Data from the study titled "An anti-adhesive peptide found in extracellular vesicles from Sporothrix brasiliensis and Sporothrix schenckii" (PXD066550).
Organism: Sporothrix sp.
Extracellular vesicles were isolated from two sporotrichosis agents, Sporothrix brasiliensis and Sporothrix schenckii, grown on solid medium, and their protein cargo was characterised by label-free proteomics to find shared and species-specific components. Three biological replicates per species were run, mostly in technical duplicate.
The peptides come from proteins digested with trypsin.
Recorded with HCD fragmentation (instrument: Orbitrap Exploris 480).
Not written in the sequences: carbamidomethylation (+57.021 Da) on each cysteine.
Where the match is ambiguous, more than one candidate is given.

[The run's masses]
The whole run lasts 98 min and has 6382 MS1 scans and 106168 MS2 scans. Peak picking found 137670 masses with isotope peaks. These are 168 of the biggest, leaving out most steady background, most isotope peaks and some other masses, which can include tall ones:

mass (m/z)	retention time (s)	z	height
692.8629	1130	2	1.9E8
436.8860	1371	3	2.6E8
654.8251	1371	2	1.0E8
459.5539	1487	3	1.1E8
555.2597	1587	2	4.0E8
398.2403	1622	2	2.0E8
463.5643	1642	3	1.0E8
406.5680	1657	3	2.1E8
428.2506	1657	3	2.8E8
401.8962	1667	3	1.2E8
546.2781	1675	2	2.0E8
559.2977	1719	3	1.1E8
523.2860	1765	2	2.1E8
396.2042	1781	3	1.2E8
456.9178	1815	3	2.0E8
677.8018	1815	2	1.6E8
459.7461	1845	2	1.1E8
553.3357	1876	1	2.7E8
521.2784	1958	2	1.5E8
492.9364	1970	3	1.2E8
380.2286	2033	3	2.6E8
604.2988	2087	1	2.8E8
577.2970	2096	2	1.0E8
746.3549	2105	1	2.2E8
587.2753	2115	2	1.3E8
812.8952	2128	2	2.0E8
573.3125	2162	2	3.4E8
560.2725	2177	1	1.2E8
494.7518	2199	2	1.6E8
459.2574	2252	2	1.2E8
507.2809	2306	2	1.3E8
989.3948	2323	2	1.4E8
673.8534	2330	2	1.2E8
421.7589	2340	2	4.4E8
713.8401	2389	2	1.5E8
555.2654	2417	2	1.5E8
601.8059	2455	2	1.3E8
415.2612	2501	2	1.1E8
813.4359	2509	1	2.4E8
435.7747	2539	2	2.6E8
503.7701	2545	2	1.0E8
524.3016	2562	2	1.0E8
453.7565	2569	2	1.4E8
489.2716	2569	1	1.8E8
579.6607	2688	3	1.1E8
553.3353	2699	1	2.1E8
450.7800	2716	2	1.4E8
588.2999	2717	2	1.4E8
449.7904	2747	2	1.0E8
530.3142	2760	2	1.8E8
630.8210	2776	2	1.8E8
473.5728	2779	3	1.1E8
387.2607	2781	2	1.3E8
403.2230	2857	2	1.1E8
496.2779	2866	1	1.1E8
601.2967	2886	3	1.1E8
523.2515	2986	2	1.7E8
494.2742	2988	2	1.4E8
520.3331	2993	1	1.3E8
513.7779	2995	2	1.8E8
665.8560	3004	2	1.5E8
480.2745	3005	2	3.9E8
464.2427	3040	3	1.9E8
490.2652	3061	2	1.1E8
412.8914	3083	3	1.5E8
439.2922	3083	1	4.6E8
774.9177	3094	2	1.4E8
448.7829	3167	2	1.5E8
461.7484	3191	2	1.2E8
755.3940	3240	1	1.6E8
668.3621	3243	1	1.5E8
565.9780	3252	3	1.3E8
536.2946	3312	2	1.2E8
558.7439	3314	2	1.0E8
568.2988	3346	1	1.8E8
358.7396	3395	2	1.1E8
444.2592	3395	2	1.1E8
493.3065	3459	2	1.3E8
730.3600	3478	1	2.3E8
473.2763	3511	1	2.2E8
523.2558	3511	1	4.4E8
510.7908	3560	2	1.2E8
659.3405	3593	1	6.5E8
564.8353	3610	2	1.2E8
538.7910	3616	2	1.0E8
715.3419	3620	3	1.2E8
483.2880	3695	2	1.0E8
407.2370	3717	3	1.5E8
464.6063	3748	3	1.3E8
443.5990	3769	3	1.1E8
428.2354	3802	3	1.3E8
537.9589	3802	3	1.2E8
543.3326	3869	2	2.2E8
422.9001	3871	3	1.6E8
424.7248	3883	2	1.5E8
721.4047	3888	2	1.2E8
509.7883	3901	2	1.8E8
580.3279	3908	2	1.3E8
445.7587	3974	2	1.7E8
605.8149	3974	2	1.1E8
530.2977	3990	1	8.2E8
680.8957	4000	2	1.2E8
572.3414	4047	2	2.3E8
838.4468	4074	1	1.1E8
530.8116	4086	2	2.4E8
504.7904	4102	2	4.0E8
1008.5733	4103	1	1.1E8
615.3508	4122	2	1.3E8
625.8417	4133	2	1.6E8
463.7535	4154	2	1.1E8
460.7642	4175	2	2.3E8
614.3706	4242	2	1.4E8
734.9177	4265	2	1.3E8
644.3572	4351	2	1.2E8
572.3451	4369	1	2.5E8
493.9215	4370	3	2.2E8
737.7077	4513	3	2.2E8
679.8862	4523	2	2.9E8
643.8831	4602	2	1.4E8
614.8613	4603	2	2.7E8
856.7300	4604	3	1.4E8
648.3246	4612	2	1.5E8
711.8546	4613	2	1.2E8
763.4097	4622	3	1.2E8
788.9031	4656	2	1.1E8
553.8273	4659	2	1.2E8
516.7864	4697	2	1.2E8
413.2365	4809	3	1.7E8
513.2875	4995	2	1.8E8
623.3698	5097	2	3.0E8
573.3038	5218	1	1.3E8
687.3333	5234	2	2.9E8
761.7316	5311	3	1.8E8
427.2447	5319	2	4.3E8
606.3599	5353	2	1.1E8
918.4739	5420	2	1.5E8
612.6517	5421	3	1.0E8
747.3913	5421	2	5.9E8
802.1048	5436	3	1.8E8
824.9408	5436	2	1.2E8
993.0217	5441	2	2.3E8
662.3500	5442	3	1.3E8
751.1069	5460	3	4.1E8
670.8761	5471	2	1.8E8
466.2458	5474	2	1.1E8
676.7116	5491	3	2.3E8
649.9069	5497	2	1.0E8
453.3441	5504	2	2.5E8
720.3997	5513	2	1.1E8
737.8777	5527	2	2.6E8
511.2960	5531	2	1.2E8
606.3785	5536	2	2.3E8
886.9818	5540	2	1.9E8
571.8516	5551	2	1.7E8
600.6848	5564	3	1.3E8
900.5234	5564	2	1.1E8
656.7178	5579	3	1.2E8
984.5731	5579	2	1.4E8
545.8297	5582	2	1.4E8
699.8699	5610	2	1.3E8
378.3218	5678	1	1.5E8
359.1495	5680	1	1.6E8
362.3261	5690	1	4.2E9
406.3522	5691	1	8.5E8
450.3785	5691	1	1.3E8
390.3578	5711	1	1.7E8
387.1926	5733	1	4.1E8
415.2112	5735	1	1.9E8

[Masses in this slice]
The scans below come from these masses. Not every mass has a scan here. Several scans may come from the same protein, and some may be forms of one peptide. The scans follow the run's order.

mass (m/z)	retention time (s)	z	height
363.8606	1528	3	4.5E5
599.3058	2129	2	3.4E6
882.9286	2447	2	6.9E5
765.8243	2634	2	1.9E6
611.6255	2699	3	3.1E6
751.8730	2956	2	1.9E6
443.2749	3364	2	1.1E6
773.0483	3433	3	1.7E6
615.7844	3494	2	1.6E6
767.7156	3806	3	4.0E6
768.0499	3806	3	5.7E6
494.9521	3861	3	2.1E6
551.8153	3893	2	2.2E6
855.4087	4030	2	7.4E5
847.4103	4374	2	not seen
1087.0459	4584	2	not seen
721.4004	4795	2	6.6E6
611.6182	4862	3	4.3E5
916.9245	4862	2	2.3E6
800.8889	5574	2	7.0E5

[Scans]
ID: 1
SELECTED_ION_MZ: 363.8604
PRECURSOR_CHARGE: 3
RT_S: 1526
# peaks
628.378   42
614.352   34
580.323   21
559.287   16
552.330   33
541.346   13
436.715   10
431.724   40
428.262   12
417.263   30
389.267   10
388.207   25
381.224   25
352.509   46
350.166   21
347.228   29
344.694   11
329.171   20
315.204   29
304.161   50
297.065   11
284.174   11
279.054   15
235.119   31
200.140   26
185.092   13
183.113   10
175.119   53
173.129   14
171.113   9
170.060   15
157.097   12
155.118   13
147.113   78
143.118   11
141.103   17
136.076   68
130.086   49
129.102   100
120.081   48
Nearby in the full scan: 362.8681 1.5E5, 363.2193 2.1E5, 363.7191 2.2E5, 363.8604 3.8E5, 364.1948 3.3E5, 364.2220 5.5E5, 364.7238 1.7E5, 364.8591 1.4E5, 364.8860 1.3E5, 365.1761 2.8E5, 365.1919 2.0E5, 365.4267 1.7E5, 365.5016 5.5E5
Putative peptide: NLSSLRDER
P(correct): 99%
Source protein: Multicopy suppressor of BFA (Brefeldin A) (BFR1, A0ABP0D8W9, Sporothrix epigloea)
Labelled peaks: 175.119 (y1), 304.161 (y2), 344.694 (y5++), 388.207 (y6++), 431.724 (y7++), 200.140 (a2)

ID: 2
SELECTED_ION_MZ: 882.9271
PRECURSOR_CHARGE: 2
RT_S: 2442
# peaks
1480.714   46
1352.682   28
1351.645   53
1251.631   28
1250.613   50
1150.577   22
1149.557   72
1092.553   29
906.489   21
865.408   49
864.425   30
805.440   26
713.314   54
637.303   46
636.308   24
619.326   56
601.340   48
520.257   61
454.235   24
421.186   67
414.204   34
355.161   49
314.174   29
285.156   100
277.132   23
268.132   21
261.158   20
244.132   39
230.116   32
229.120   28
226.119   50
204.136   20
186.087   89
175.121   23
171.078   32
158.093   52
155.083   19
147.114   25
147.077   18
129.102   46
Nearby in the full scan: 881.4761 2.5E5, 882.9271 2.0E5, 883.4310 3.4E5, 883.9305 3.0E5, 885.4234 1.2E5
Putative peptide: NAVETTGGETSVVVCGGK
P(correct): 99%
Source protein: ferric-chelate reductase (NADPH) (FRP1_2, A0ABP0CP07, Sporothrix eucalyptigena)
Labelled peaks: 147.114 (y1), 204.136 (y2), 261.158 (y3), 421.186 (y4), 520.257 (y5), 619.326 (y6), 805.440 (y8), 906.489 (y9), 1092.553 (y11), 1149.557 (y12), 1250.613 (y13), 1351.645 (y14), 1480.714 (y15), 186.087 (b2), 285.156 (b3), 414.204 (b4), 129.102 (y1-H2O), 244.132 (y3-NH3), 268.132 (b3-NH3), 713.314 (b8-NH3), 158.093 (a2), 229.120 (int. VE)

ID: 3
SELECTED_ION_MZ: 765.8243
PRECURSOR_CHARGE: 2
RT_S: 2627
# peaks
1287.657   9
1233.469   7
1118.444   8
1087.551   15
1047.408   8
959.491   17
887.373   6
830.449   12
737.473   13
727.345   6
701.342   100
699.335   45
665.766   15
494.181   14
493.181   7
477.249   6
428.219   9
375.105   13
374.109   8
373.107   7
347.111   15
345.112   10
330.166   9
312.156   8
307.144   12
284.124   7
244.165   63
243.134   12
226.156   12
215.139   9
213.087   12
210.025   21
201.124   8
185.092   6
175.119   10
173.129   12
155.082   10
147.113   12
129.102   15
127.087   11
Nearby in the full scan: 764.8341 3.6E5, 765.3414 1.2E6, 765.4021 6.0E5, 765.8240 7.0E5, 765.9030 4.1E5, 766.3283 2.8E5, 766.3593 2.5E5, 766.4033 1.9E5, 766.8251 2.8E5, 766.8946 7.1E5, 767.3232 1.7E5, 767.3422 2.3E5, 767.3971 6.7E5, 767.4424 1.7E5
Putative peptide: LSPDACCSYGICK
P(correct): 99%
Source protein: Uncharacterized protein (SEUCBS140593_004102, A0ABP0BLG5, Sporothrix eucalyptigena)
Labelled peaks: 147.113 (y1), 307.144 (y2), 477.249 (y4), 727.345 (y6), 887.373 (y7), 1047.408 (y8), 1118.444 (y9), 1233.469 (y10), 665.766 (y11++), 201.124 (b2), 129.102 (y1-H2O), 173.129 (a2)

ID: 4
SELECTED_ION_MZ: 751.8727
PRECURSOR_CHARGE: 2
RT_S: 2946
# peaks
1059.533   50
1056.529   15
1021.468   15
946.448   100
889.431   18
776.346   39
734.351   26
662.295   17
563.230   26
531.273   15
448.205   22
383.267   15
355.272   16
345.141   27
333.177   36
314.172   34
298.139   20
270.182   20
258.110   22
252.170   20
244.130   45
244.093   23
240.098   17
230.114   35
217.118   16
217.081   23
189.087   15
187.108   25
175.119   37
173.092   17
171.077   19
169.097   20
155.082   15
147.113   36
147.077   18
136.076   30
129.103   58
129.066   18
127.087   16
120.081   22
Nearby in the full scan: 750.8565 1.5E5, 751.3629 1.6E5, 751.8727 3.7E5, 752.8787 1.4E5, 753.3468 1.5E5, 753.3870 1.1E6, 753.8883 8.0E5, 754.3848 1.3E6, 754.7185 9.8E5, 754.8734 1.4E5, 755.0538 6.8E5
Putative peptide: VSEQLGLNVDDGEK
P(correct): 99%
Source protein: Eukaryotic translation initiation factor 3 subunit E (INT6, A0ABP0B3U7, Sporothrix eucalyptigena)
Labelled peaks: 147.113 (y1), 333.177 (y3), 448.205 (y4), 563.230 (y5), 662.295 (y6), 776.346 (y7), 889.431 (y8), 946.448 (y9), 1059.533 (y10), 187.108 (b2), 129.103 (y1-H2O), 169.097 (b2-H2O), 298.139 (b3-H2O), 345.141 (int. SEQ)

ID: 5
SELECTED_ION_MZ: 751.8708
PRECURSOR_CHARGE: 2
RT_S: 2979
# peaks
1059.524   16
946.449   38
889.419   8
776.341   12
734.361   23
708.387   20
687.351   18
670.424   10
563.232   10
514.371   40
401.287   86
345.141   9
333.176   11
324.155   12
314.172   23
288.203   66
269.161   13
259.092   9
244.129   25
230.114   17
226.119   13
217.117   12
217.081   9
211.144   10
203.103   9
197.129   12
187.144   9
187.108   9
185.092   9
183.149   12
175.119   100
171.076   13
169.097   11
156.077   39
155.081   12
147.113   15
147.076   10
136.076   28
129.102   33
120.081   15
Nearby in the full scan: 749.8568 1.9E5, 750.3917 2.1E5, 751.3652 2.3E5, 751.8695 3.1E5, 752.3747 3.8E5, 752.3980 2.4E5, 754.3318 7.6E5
The same precursor as scan 4. Shared peaks include scan 4's b2, y1, y3, y5, y7, y8, y9 and y10.
Putative peptide: VSEQLGLNVDDGEK
P(correct): 99%
Source protein: Eukaryotic translation initiation factor 3 subunit E (INT6, A0ABP0B3U7, Sporothrix eucalyptigena)
Labelled peaks: 147.113 (y1), 333.176 (y3), 563.232 (y5), 776.341 (y7), 889.419 (y8), 946.449 (y9), 1059.524 (y10), 187.108 (b2), 129.102 (y1-H2O), 169.097 (b2-H2O)

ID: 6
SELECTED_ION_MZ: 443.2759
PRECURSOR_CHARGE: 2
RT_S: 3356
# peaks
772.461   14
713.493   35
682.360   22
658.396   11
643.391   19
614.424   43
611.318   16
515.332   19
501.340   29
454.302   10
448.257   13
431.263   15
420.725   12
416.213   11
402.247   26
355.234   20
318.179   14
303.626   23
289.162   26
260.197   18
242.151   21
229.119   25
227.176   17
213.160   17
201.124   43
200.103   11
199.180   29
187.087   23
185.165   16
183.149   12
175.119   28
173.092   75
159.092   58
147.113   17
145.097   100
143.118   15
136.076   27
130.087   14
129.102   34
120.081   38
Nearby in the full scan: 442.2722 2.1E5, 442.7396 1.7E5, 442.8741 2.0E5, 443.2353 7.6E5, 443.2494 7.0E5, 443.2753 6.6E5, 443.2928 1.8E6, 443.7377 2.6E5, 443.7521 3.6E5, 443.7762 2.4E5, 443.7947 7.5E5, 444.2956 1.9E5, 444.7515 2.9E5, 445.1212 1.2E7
Putative peptide: IDLILNGK
P(correct): 90%
Source protein: Uncharacterized protein (SEUCBS140593_004102, A0ABP0BLG5, Sporothrix eucalyptigena)
Labelled peaks: 147.113 (y1), 318.179 (y3), 431.263 (y4), 772.461 (y7), 229.119 (b2), 129.102 (y1-H2O), 130.087 (y1-NH3), 201.124 (a2)

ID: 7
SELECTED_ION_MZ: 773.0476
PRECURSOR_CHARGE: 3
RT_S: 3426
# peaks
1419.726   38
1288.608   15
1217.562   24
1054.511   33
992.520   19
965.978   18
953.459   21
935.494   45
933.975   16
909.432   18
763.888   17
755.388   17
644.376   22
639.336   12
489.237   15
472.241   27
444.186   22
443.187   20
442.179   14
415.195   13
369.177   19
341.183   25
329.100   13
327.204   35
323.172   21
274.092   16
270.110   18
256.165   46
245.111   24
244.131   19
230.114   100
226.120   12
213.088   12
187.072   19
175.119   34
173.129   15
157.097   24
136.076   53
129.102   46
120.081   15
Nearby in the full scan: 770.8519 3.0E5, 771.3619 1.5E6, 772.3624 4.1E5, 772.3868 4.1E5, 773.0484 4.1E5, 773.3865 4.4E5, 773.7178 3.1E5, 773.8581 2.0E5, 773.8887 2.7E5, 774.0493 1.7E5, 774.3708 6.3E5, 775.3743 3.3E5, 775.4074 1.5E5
Putative peptide: EGTVIM(ox)NHPNSSVYQQVIER
P(correct): 90%
Source protein: Eukaryotic translation initiation factor 3 subunit E (INT6, A0ABP0B3U7, Sporothrix eucalyptigena)
Labelled peaks: 175.119 (y1), 644.376 (y5), 935.494 (y7), 1419.726 (y12), 909.432 (y15++), 965.978 (y16++), 187.072 (b2), 933.975 (y16-CH4SO++), 270.110 (b3-H2O), 369.177 (b4-H2O), 136.076 (imm(Y))

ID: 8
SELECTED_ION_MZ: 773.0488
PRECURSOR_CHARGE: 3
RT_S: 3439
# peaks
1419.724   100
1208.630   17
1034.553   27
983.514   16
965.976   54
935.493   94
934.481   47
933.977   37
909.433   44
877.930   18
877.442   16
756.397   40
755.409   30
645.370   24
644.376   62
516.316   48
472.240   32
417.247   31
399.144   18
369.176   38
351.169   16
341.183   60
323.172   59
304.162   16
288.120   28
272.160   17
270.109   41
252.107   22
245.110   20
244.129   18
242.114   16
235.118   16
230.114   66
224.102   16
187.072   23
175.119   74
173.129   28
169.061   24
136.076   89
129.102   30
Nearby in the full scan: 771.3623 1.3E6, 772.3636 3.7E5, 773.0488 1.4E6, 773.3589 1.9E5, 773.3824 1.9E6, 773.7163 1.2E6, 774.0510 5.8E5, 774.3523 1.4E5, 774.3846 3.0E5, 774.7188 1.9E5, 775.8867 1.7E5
The same precursor as scan 7 and at about the same time. Shared peaks include that scan's b2, y1, y5, y7, y12, y15++ and y16++.
Putative peptide: EGTVIM(ox)NHPNSSVYQQVIER
P(correct): 99%
Source protein: Eukaryotic translation initiation factor 3 subunit E (INT6, A0ABP0B3U7, Sporothrix eucalyptigena)
Labelled peaks: 175.119 (y1), 304.162 (y2), 417.247 (y3), 516.316 (y4), 644.376 (y5), 935.493 (y7), 1208.630 (y10), 1419.724 (y12), 909.433 (y15++), 965.976 (y16++), 187.072 (b2), 288.120 (b3), 755.409 (y6-NH3), 877.442 (y15-CH4SO++), 933.977 (y16-CH4SO++), 169.061 (b2-H2O), 270.109 (b3-H2O), 369.176 (b4-H2O), 235.118 (int. HP), 399.144 (int. M(ox)NH), 136.076 (imm(Y)), 934.481 (y16-CH4SO++ 13C)

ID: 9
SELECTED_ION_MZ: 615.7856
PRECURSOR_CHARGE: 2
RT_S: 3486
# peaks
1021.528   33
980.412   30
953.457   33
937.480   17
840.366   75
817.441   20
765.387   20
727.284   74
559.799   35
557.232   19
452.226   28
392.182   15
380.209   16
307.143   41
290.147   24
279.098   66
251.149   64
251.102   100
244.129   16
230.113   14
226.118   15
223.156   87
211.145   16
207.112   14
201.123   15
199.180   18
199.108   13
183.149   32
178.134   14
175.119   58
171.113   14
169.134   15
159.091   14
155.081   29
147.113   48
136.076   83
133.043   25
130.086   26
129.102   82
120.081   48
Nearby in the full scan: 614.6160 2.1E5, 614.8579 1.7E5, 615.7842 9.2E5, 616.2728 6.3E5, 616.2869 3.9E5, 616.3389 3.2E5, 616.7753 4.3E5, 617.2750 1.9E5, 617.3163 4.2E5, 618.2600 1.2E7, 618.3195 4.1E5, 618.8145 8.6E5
Putative peptide: HLFFESYCK
P(correct): 99%
Source protein: Eukaryotic translation initiation factor 3 subunit E (INT6, A0ABP0B3U7, Sporothrix eucalyptigena)
Labelled peaks: 147.113 (y1), 307.143 (y2), 557.232 (y4), 980.412 (y7), 251.149 (b2), 129.102 (y1-H2O), 130.086 (y1-NH3), 380.209 (b3-H2O), 223.156 (a2), 120.081 (imm(F)), 133.043 (imm(C(cam))), 136.076 (imm(Y))

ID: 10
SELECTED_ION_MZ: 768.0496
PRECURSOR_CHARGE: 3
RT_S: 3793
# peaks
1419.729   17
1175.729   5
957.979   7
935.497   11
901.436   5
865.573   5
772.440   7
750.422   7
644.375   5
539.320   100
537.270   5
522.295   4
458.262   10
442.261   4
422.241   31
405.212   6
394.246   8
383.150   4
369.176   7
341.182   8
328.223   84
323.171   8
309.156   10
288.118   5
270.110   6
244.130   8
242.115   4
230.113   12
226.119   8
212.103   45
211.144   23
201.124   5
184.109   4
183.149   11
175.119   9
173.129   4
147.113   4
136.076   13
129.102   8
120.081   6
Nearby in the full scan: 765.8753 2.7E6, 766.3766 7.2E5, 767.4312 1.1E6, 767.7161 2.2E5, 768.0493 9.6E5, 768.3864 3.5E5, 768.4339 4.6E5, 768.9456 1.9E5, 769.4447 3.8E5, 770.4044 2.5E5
Putative peptide: EGTVIMNHPNSSVYQQVIER at M+1
P(correct): 90%
Source protein: Eukaryotic translation initiation factor 3 subunit E (INT6, A0ABP0B3U7, Sporothrix eucalyptigena)
Labelled peaks: 175.119 (y1), 644.375 (y5), 772.440 (y6), 935.497 (y7), 1419.729 (y12), 901.436 (y15++), 957.979 (y16++), 288.118 (b3), 270.110 (b3-H2O), 369.176 (b4-H2O), 136.076 (imm(Y))

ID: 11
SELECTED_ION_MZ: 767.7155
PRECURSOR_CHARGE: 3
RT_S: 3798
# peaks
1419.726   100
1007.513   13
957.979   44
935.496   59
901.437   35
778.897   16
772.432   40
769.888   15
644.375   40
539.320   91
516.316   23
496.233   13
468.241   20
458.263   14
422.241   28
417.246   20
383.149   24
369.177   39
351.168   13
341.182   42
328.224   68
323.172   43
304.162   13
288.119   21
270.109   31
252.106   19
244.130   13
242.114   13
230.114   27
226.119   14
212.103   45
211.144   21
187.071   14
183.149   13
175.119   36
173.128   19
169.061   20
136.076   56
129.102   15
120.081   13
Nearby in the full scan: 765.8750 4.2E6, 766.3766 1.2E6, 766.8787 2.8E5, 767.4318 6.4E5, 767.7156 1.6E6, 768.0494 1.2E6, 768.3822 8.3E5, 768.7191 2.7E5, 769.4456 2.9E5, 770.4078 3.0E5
Against scan 7, this peptide measures about 16.00 Da lighter. The peaks in common include scan 7's b2, y1, y5, y7 and y12. Shifted by that mass, divided by the ion's charge: that scan's y15++ to 901.437, y16++ to 957.979.
Putative peptide: EGTVIMNHPNSSVYQQVIER
P(correct): 99%
Source protein: Eukaryotic translation initiation factor 3 subunit E (INT6, A0ABP0B3U7, Sporothrix eucalyptigena)
Labelled peaks: 175.119 (y1), 304.162 (y2), 417.246 (y3), 516.316 (y4), 644.375 (y5), 772.432 (y6), 935.496 (y7), 1419.726 (y12), 778.897 (y13++), 901.437 (y15++), 957.979 (y16++), 1007.513 (y17++), 187.071 (b2), 288.119 (b3), 769.888 (y13-H2O++), 169.061 (b2-H2O), 270.109 (b3-H2O), 369.177 (b4-H2O), 212.103 (int. PN), 383.149 (int. MNH), 496.233 (int. IMNH), 136.076 (imm(Y))

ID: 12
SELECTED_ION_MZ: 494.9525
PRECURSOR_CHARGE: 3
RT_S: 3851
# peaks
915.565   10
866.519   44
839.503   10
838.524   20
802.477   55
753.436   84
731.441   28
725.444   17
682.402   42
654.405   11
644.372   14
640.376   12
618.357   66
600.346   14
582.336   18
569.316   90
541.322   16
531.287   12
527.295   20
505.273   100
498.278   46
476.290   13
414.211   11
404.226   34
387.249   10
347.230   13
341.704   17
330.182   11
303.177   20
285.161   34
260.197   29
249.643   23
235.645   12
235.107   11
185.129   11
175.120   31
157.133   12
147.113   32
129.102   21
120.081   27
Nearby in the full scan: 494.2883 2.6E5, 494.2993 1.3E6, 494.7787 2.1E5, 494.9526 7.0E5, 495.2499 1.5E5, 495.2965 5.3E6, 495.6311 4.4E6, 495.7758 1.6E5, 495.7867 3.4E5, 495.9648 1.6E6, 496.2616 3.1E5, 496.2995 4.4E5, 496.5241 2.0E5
Putative peptide: RQELIAQLNEIR
P(correct): 90%
Source protein: Multicopy suppressor of BFA (Brefeldin A) (BFR1, A0ABP0D8W9, Sporothrix epigloea)
Labelled peaks: 175.120 (y1), 531.287 (y4), 644.372 (y5), 285.161 (b2), 414.211 (b3), 527.295 (b4), 640.376 (b5)
Probable co-eluting peptide: RVNQAIALLTTGAR [z=3] - 303.177 (y3), 404.226 (y4), 498.278 (b4), 505.273 (y5), 569.316 (b5), 618.357 (y6), 682.402 (b6), 731.441 (y7), 753.436 (b7), 802.477 (y8), 866.519 (b8), 915.565 (y9)

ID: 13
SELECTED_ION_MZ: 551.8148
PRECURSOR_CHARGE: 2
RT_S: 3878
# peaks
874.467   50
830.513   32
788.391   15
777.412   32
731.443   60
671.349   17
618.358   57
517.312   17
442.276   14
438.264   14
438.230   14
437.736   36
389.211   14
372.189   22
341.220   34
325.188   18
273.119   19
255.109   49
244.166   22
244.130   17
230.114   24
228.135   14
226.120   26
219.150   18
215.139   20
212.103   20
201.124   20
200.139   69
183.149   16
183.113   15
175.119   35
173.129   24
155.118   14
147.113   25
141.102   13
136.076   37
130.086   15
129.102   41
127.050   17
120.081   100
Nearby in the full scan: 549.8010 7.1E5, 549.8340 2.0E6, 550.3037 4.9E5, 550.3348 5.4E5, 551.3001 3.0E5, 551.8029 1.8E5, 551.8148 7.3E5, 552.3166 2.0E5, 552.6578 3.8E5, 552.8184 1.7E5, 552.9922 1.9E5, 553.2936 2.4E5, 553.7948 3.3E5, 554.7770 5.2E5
Putative peptide: (carb)-TQVLTAAVTR
P(correct): 90%
Source protein: Eukaryotic translation initiation factor 3 subunit E (INT6, A0ABP0B3U7, Sporothrix eucalyptigena)
Labelled peaks: 175.119 (y1), 517.312 (y5), 618.358 (y6), 731.443 (y7), 830.513 (y8), 273.119 (b2), 372.189 (b3), 255.109 (b2-H2O), 226.120 (int. TAA-H2O), 244.130 (int. TAA), 341.220 (int. QVL)

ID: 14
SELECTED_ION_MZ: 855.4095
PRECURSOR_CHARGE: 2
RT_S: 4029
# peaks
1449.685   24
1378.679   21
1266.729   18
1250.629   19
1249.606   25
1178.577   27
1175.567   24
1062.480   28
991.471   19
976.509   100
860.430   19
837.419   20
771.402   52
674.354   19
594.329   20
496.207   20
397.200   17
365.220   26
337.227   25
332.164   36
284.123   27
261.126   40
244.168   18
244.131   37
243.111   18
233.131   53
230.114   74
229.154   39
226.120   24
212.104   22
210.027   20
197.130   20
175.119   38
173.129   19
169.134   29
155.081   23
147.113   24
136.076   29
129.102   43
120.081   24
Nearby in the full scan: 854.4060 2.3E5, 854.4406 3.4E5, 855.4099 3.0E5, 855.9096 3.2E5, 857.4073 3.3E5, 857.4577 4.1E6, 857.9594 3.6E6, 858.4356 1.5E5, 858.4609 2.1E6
Putative peptide: M(ox)LAEASDPAYLDEIR
P(correct): 90%
Source protein: Multicopy suppressor of BFA (Brefeldin A) (BFR1, A0ABP0D8W9, Sporothrix epigloea)
Labelled peaks: 175.119 (y1), 976.509 (y8), 1178.577 (y10), 1249.606 (y11), 1449.685 (y13), 261.126 (b2), 332.164 (b3), 197.130 (b2-CH4SO), 233.131 (a2), 284.123 (int. DPA), 136.076 (imm(Y))

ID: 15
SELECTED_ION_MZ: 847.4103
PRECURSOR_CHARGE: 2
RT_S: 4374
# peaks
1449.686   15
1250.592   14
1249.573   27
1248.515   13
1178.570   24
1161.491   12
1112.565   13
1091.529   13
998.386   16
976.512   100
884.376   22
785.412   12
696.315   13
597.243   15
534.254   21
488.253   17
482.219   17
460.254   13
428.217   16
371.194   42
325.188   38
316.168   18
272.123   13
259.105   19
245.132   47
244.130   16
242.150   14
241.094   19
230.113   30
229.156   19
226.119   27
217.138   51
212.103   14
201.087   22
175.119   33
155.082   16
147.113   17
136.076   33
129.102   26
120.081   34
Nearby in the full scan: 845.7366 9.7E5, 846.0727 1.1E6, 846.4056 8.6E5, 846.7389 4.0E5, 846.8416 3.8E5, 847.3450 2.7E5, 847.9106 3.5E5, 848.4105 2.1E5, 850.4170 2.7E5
Compared with scan 14, the neutral mass is about 16.00 Da lighter. Shared peaks include scan 14's y1, y8, y10 and y13. Moved by the same mass: scan 14's b2 to 245.132, b3 to 316.168.
Putative peptide: MLAEASDPAYLDEIR
P(correct): 90%
Source protein: Multicopy suppressor of BFA (Brefeldin A) (BFR1, A0ABP0D8W9, Sporothrix epigloea)
Labelled peaks: 175.119 (y1), 976.512 (y8), 1091.529 (y9), 1178.570 (y10), 1449.686 (y13), 245.132 (b2), 316.168 (b3), 217.138 (a2), 272.123 (int. AEA), 136.076 (imm(Y))

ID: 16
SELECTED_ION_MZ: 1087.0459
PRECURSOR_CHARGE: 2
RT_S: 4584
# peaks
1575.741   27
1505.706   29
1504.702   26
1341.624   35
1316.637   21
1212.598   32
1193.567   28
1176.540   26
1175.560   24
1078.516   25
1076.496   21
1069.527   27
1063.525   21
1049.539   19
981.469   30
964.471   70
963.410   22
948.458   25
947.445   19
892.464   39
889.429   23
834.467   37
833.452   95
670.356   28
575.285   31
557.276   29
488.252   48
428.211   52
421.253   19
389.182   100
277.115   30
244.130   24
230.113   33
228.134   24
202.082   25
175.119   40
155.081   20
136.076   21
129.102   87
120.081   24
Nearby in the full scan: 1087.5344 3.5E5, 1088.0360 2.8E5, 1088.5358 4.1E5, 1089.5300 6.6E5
Putative peptide: VIKQEAYEYTDPVTDFVR
P(correct): 90%
Source protein: Eukaryotic translation initiation factor 3 subunit E (INT6, A0ABP0B3U7, Sporothrix eucalyptigena)
Labelled peaks: 175.119 (y1), 421.253 (y3), 833.452 (y7), 1049.539 (y9), 1212.598 (y10), 1341.624 (y11), 1504.702 (y12), 1575.741 (y13), 1078.516 (precursor-NH3++), 120.081 (imm(F)), 136.076 (imm(Y)), 1505.706 (y12 13C)

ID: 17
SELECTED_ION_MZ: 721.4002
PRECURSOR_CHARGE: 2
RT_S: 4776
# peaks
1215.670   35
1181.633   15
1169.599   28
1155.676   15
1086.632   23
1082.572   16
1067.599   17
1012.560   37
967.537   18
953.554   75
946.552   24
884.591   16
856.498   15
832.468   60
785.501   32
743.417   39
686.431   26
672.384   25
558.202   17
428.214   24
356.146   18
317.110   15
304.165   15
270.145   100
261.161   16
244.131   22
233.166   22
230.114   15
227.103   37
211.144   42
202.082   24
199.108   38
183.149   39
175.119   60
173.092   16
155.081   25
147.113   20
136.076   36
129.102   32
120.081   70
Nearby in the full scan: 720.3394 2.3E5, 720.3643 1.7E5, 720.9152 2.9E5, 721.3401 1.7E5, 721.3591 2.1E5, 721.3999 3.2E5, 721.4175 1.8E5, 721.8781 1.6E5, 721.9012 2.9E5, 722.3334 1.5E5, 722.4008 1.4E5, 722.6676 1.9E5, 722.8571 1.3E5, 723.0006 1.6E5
Putative peptide: LFNNPLAQLQQR
P(correct): 99%
Source protein: Eukaryotic translation initiation factor 3 subunit E (INT6, A0ABP0B3U7, Sporothrix eucalyptigena)
Labelled peaks: 175.119 (y1), 672.384 (y5), 743.417 (y6), 856.498 (y7), 953.554 (y8), 1067.599 (y9), 1181.633 (y10), 261.161 (b2), 233.166 (a2), 120.081 (imm(F))

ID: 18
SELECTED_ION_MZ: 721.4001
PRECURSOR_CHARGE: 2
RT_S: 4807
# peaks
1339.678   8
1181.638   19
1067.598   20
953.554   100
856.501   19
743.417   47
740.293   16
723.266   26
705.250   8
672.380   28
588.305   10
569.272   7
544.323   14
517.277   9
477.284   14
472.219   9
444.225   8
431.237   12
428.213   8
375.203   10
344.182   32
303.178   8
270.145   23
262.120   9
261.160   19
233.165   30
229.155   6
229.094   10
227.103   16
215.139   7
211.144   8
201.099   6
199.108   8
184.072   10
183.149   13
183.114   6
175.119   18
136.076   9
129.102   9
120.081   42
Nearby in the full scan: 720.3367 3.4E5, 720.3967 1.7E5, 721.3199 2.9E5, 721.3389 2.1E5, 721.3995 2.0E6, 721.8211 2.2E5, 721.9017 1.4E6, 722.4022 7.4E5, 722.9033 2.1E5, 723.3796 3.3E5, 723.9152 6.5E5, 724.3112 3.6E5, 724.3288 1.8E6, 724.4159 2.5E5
The same precursor as scan 17. The peaks in common include that scan's b2, y1, y5, y6, y7, y8, y9 and y10.
Putative peptide: LFNNPLAQLQQR
P(correct): 99%
Source protein: Eukaryotic translation initiation factor 3 subunit E (INT6, A0ABP0B3U7, Sporothrix eucalyptigena)
Labelled peaks: 175.119 (y1), 303.178 (y2), 431.237 (y3), 544.323 (y4), 672.380 (y5), 743.417 (y6), 856.501 (y7), 953.554 (y8), 477.284 (y8++), 1067.598 (y9), 1181.638 (y10), 261.160 (b2), 375.203 (b3), 472.219 (b4-NH3), 569.272 (b5-NH3), 233.165 (a2), 183.149 (int. PL-CO), 201.099 (int. NN-CO), 211.144 (int. PL), 229.094 (int. NN), 262.120 (int. FN), 120.081 (imm(F))

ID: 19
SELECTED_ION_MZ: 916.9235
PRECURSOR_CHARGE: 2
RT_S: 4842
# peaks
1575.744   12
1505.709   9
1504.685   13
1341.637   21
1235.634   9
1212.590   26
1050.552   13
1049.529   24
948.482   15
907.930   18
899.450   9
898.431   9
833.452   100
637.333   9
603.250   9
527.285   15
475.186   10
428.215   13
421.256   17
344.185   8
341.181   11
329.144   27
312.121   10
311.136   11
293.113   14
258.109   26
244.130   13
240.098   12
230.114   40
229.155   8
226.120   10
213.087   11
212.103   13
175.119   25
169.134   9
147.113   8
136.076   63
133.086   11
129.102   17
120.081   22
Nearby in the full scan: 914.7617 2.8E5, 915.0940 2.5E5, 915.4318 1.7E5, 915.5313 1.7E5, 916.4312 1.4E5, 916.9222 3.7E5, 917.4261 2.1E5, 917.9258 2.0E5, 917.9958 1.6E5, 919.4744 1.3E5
Against scan 16, this peptide measures about 340.24 Da lighter. Shared peaks include scan 16's y1, y3, y7, y9, y10, y11, y12 and y13.
Putative peptide: QEAYEYTDPVTDFVR
P(correct): 99%
Source protein: Eukaryotic translation initiation factor 3 subunit E (INT6, A0ABP0B3U7, Sporothrix eucalyptigena)
Labelled peaks: 175.119 (y1), 421.256 (y3), 637.333 (y5), 833.452 (y7), 948.482 (y8), 1049.529 (y9), 1212.590 (y10), 1341.637 (y11), 1504.685 (y12), 1575.744 (y13), 258.109 (b2), 329.144 (b3), 240.098 (b2-H2O), 311.136 (b3-H2O), 312.121 (b3-NH3), 475.186 (b4-NH3), 603.250 (b5-H2O), 230.114 (a2), 213.087 (int. DP), 293.113 (int. YE), 120.081 (imm(F)), 136.076 (imm(Y))

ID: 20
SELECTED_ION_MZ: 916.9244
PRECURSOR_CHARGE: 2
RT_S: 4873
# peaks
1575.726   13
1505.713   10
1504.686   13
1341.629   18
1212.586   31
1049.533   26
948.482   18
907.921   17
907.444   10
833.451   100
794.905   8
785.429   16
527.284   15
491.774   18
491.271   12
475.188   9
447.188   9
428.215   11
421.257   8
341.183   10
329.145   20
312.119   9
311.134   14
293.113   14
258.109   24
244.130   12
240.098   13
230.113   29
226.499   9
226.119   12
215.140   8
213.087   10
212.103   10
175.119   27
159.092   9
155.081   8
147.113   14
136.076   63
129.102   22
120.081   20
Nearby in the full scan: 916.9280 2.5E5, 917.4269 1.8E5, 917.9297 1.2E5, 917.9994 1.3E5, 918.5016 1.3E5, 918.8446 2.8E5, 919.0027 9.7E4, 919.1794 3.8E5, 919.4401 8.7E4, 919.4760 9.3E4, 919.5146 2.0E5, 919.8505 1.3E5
The same precursor as scan 19. Shared peaks include that scan's y3, y7, y8, y9, y10, y11, y12 and y13.
Putative peptide: QEAYEYTDPVTDFVR
P(correct): 99%
Source protein: Eukaryotic translation initiation factor 3 subunit E (INT6, A0ABP0B3U7, Sporothrix eucalyptigena)
Labelled peaks: 175.119 (y1), 421.257 (y3), 833.451 (y7), 948.482 (y8), 1049.533 (y9), 1212.586 (y10), 1341.629 (y11), 1504.686 (y12), 1575.726 (y13), 258.109 (b2), 329.145 (b3), 240.098 (b2-H2O), 311.134 (b3-H2O), 312.119 (b3-NH3), 475.188 (b4-NH3), 230.113 (a2), 907.921 (precursor-H2O++), 213.087 (int. DP), 293.113 (int. YE), 120.081 (imm(F)), 136.076 (imm(Y))

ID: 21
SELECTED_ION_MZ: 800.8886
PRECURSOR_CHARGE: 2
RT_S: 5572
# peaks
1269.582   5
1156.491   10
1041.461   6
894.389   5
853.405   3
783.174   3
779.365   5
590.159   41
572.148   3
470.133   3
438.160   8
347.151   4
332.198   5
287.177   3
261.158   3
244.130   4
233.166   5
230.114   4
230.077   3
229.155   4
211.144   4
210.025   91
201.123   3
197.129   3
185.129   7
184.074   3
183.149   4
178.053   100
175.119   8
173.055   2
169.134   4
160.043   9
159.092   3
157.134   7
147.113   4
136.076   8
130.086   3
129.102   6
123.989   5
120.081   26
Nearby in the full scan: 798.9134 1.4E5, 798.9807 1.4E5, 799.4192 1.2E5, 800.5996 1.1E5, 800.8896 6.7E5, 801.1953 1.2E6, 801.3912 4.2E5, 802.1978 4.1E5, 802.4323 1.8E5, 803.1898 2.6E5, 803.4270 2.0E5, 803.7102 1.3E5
Putative peptide: ALFLDFDFEEAQR
P(correct): 99%
Source protein: Eukaryotic translation initiation factor 3 subunit E (INT6, A0ABP0B3U7, Sporothrix eucalyptigena)
Labelled peaks: 175.119 (y1), 779.365 (y6), 894.389 (y7), 1041.461 (y8), 1156.491 (y9), 1269.582 (y10), 185.129 (b2), 332.198 (b3), 157.134 (a2), 120.081 (imm(F))

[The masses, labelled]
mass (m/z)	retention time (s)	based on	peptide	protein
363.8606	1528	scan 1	NLSSLRDER	BFR1
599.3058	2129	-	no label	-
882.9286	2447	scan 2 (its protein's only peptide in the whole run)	NAVETTGGETSVVVCGGK	ferric-chelate reductase (NADPH) (A0ABP0CP07) (rests on one peptide)
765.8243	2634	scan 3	LSPDACCSYGICK	Uncharacterized protein (A0ABP0BLG5)
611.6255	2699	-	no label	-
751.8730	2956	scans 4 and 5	VSEQLGLNVDDGEK	INT6
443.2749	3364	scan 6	IDLILNGK	Uncharacterized protein (A0ABP0BLG5)
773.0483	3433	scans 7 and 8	EGTVIM(ox)NHPNSSVYQQVIER	INT6
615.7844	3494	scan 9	HLFFESYCK	INT6
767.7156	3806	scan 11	EGTVIMNHPNSSVYQQVIER	INT6
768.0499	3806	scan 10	EGTVIMNHPNSSVYQQVIER at M+1	INT6
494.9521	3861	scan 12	RQELIAQLNEIR	BFR1
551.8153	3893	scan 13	(carb)-TQVLTAAVTR	INT6
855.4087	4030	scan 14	M(ox)LAEASDPAYLDEIR	BFR1
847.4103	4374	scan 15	MLAEASDPAYLDEIR	BFR1
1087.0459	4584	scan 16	VIKQEAYEYTDPVTDFVR	INT6
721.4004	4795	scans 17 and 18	LFNNPLAQLQQR	INT6
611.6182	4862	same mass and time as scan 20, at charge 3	QEAYEYTDPVTDFVR	INT6
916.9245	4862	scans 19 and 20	QEAYEYTDPVTDFVR	INT6
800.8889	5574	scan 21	ALFLDFDFEEAQR	INT6

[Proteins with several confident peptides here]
- Scans 1, 12, 14 and 15: 3 peptides of Multicopy suppressor of BFA (Brefeldin A) (BFR1, A0ABP0D8W9, Sporothrix epigloea). These scans cover residues 69-80, 220-228 and 290-304 of its 492 residues.
- Scans 3 and 6: 2 peptides of Uncharacterized protein (SEUCBS140593_004102, A0ABP0BLG5, Sporothrix eucalyptigena). These scans cover residues 33-53 of its 63 residues.
- Scans 4, 5, 7, 8, 9, 10, 11, 13, 16, 17, 18, 19, 20 and 21: 8 peptides of Eukaryotic translation initiation factor 3 subunit E (INT6, A0ABP0B3U7, Sporothrix eucalyptigena). These scans cover residues 212-223, 295-325, 353-361, 371-384, 403-422 and 430-439 of its 439 residues.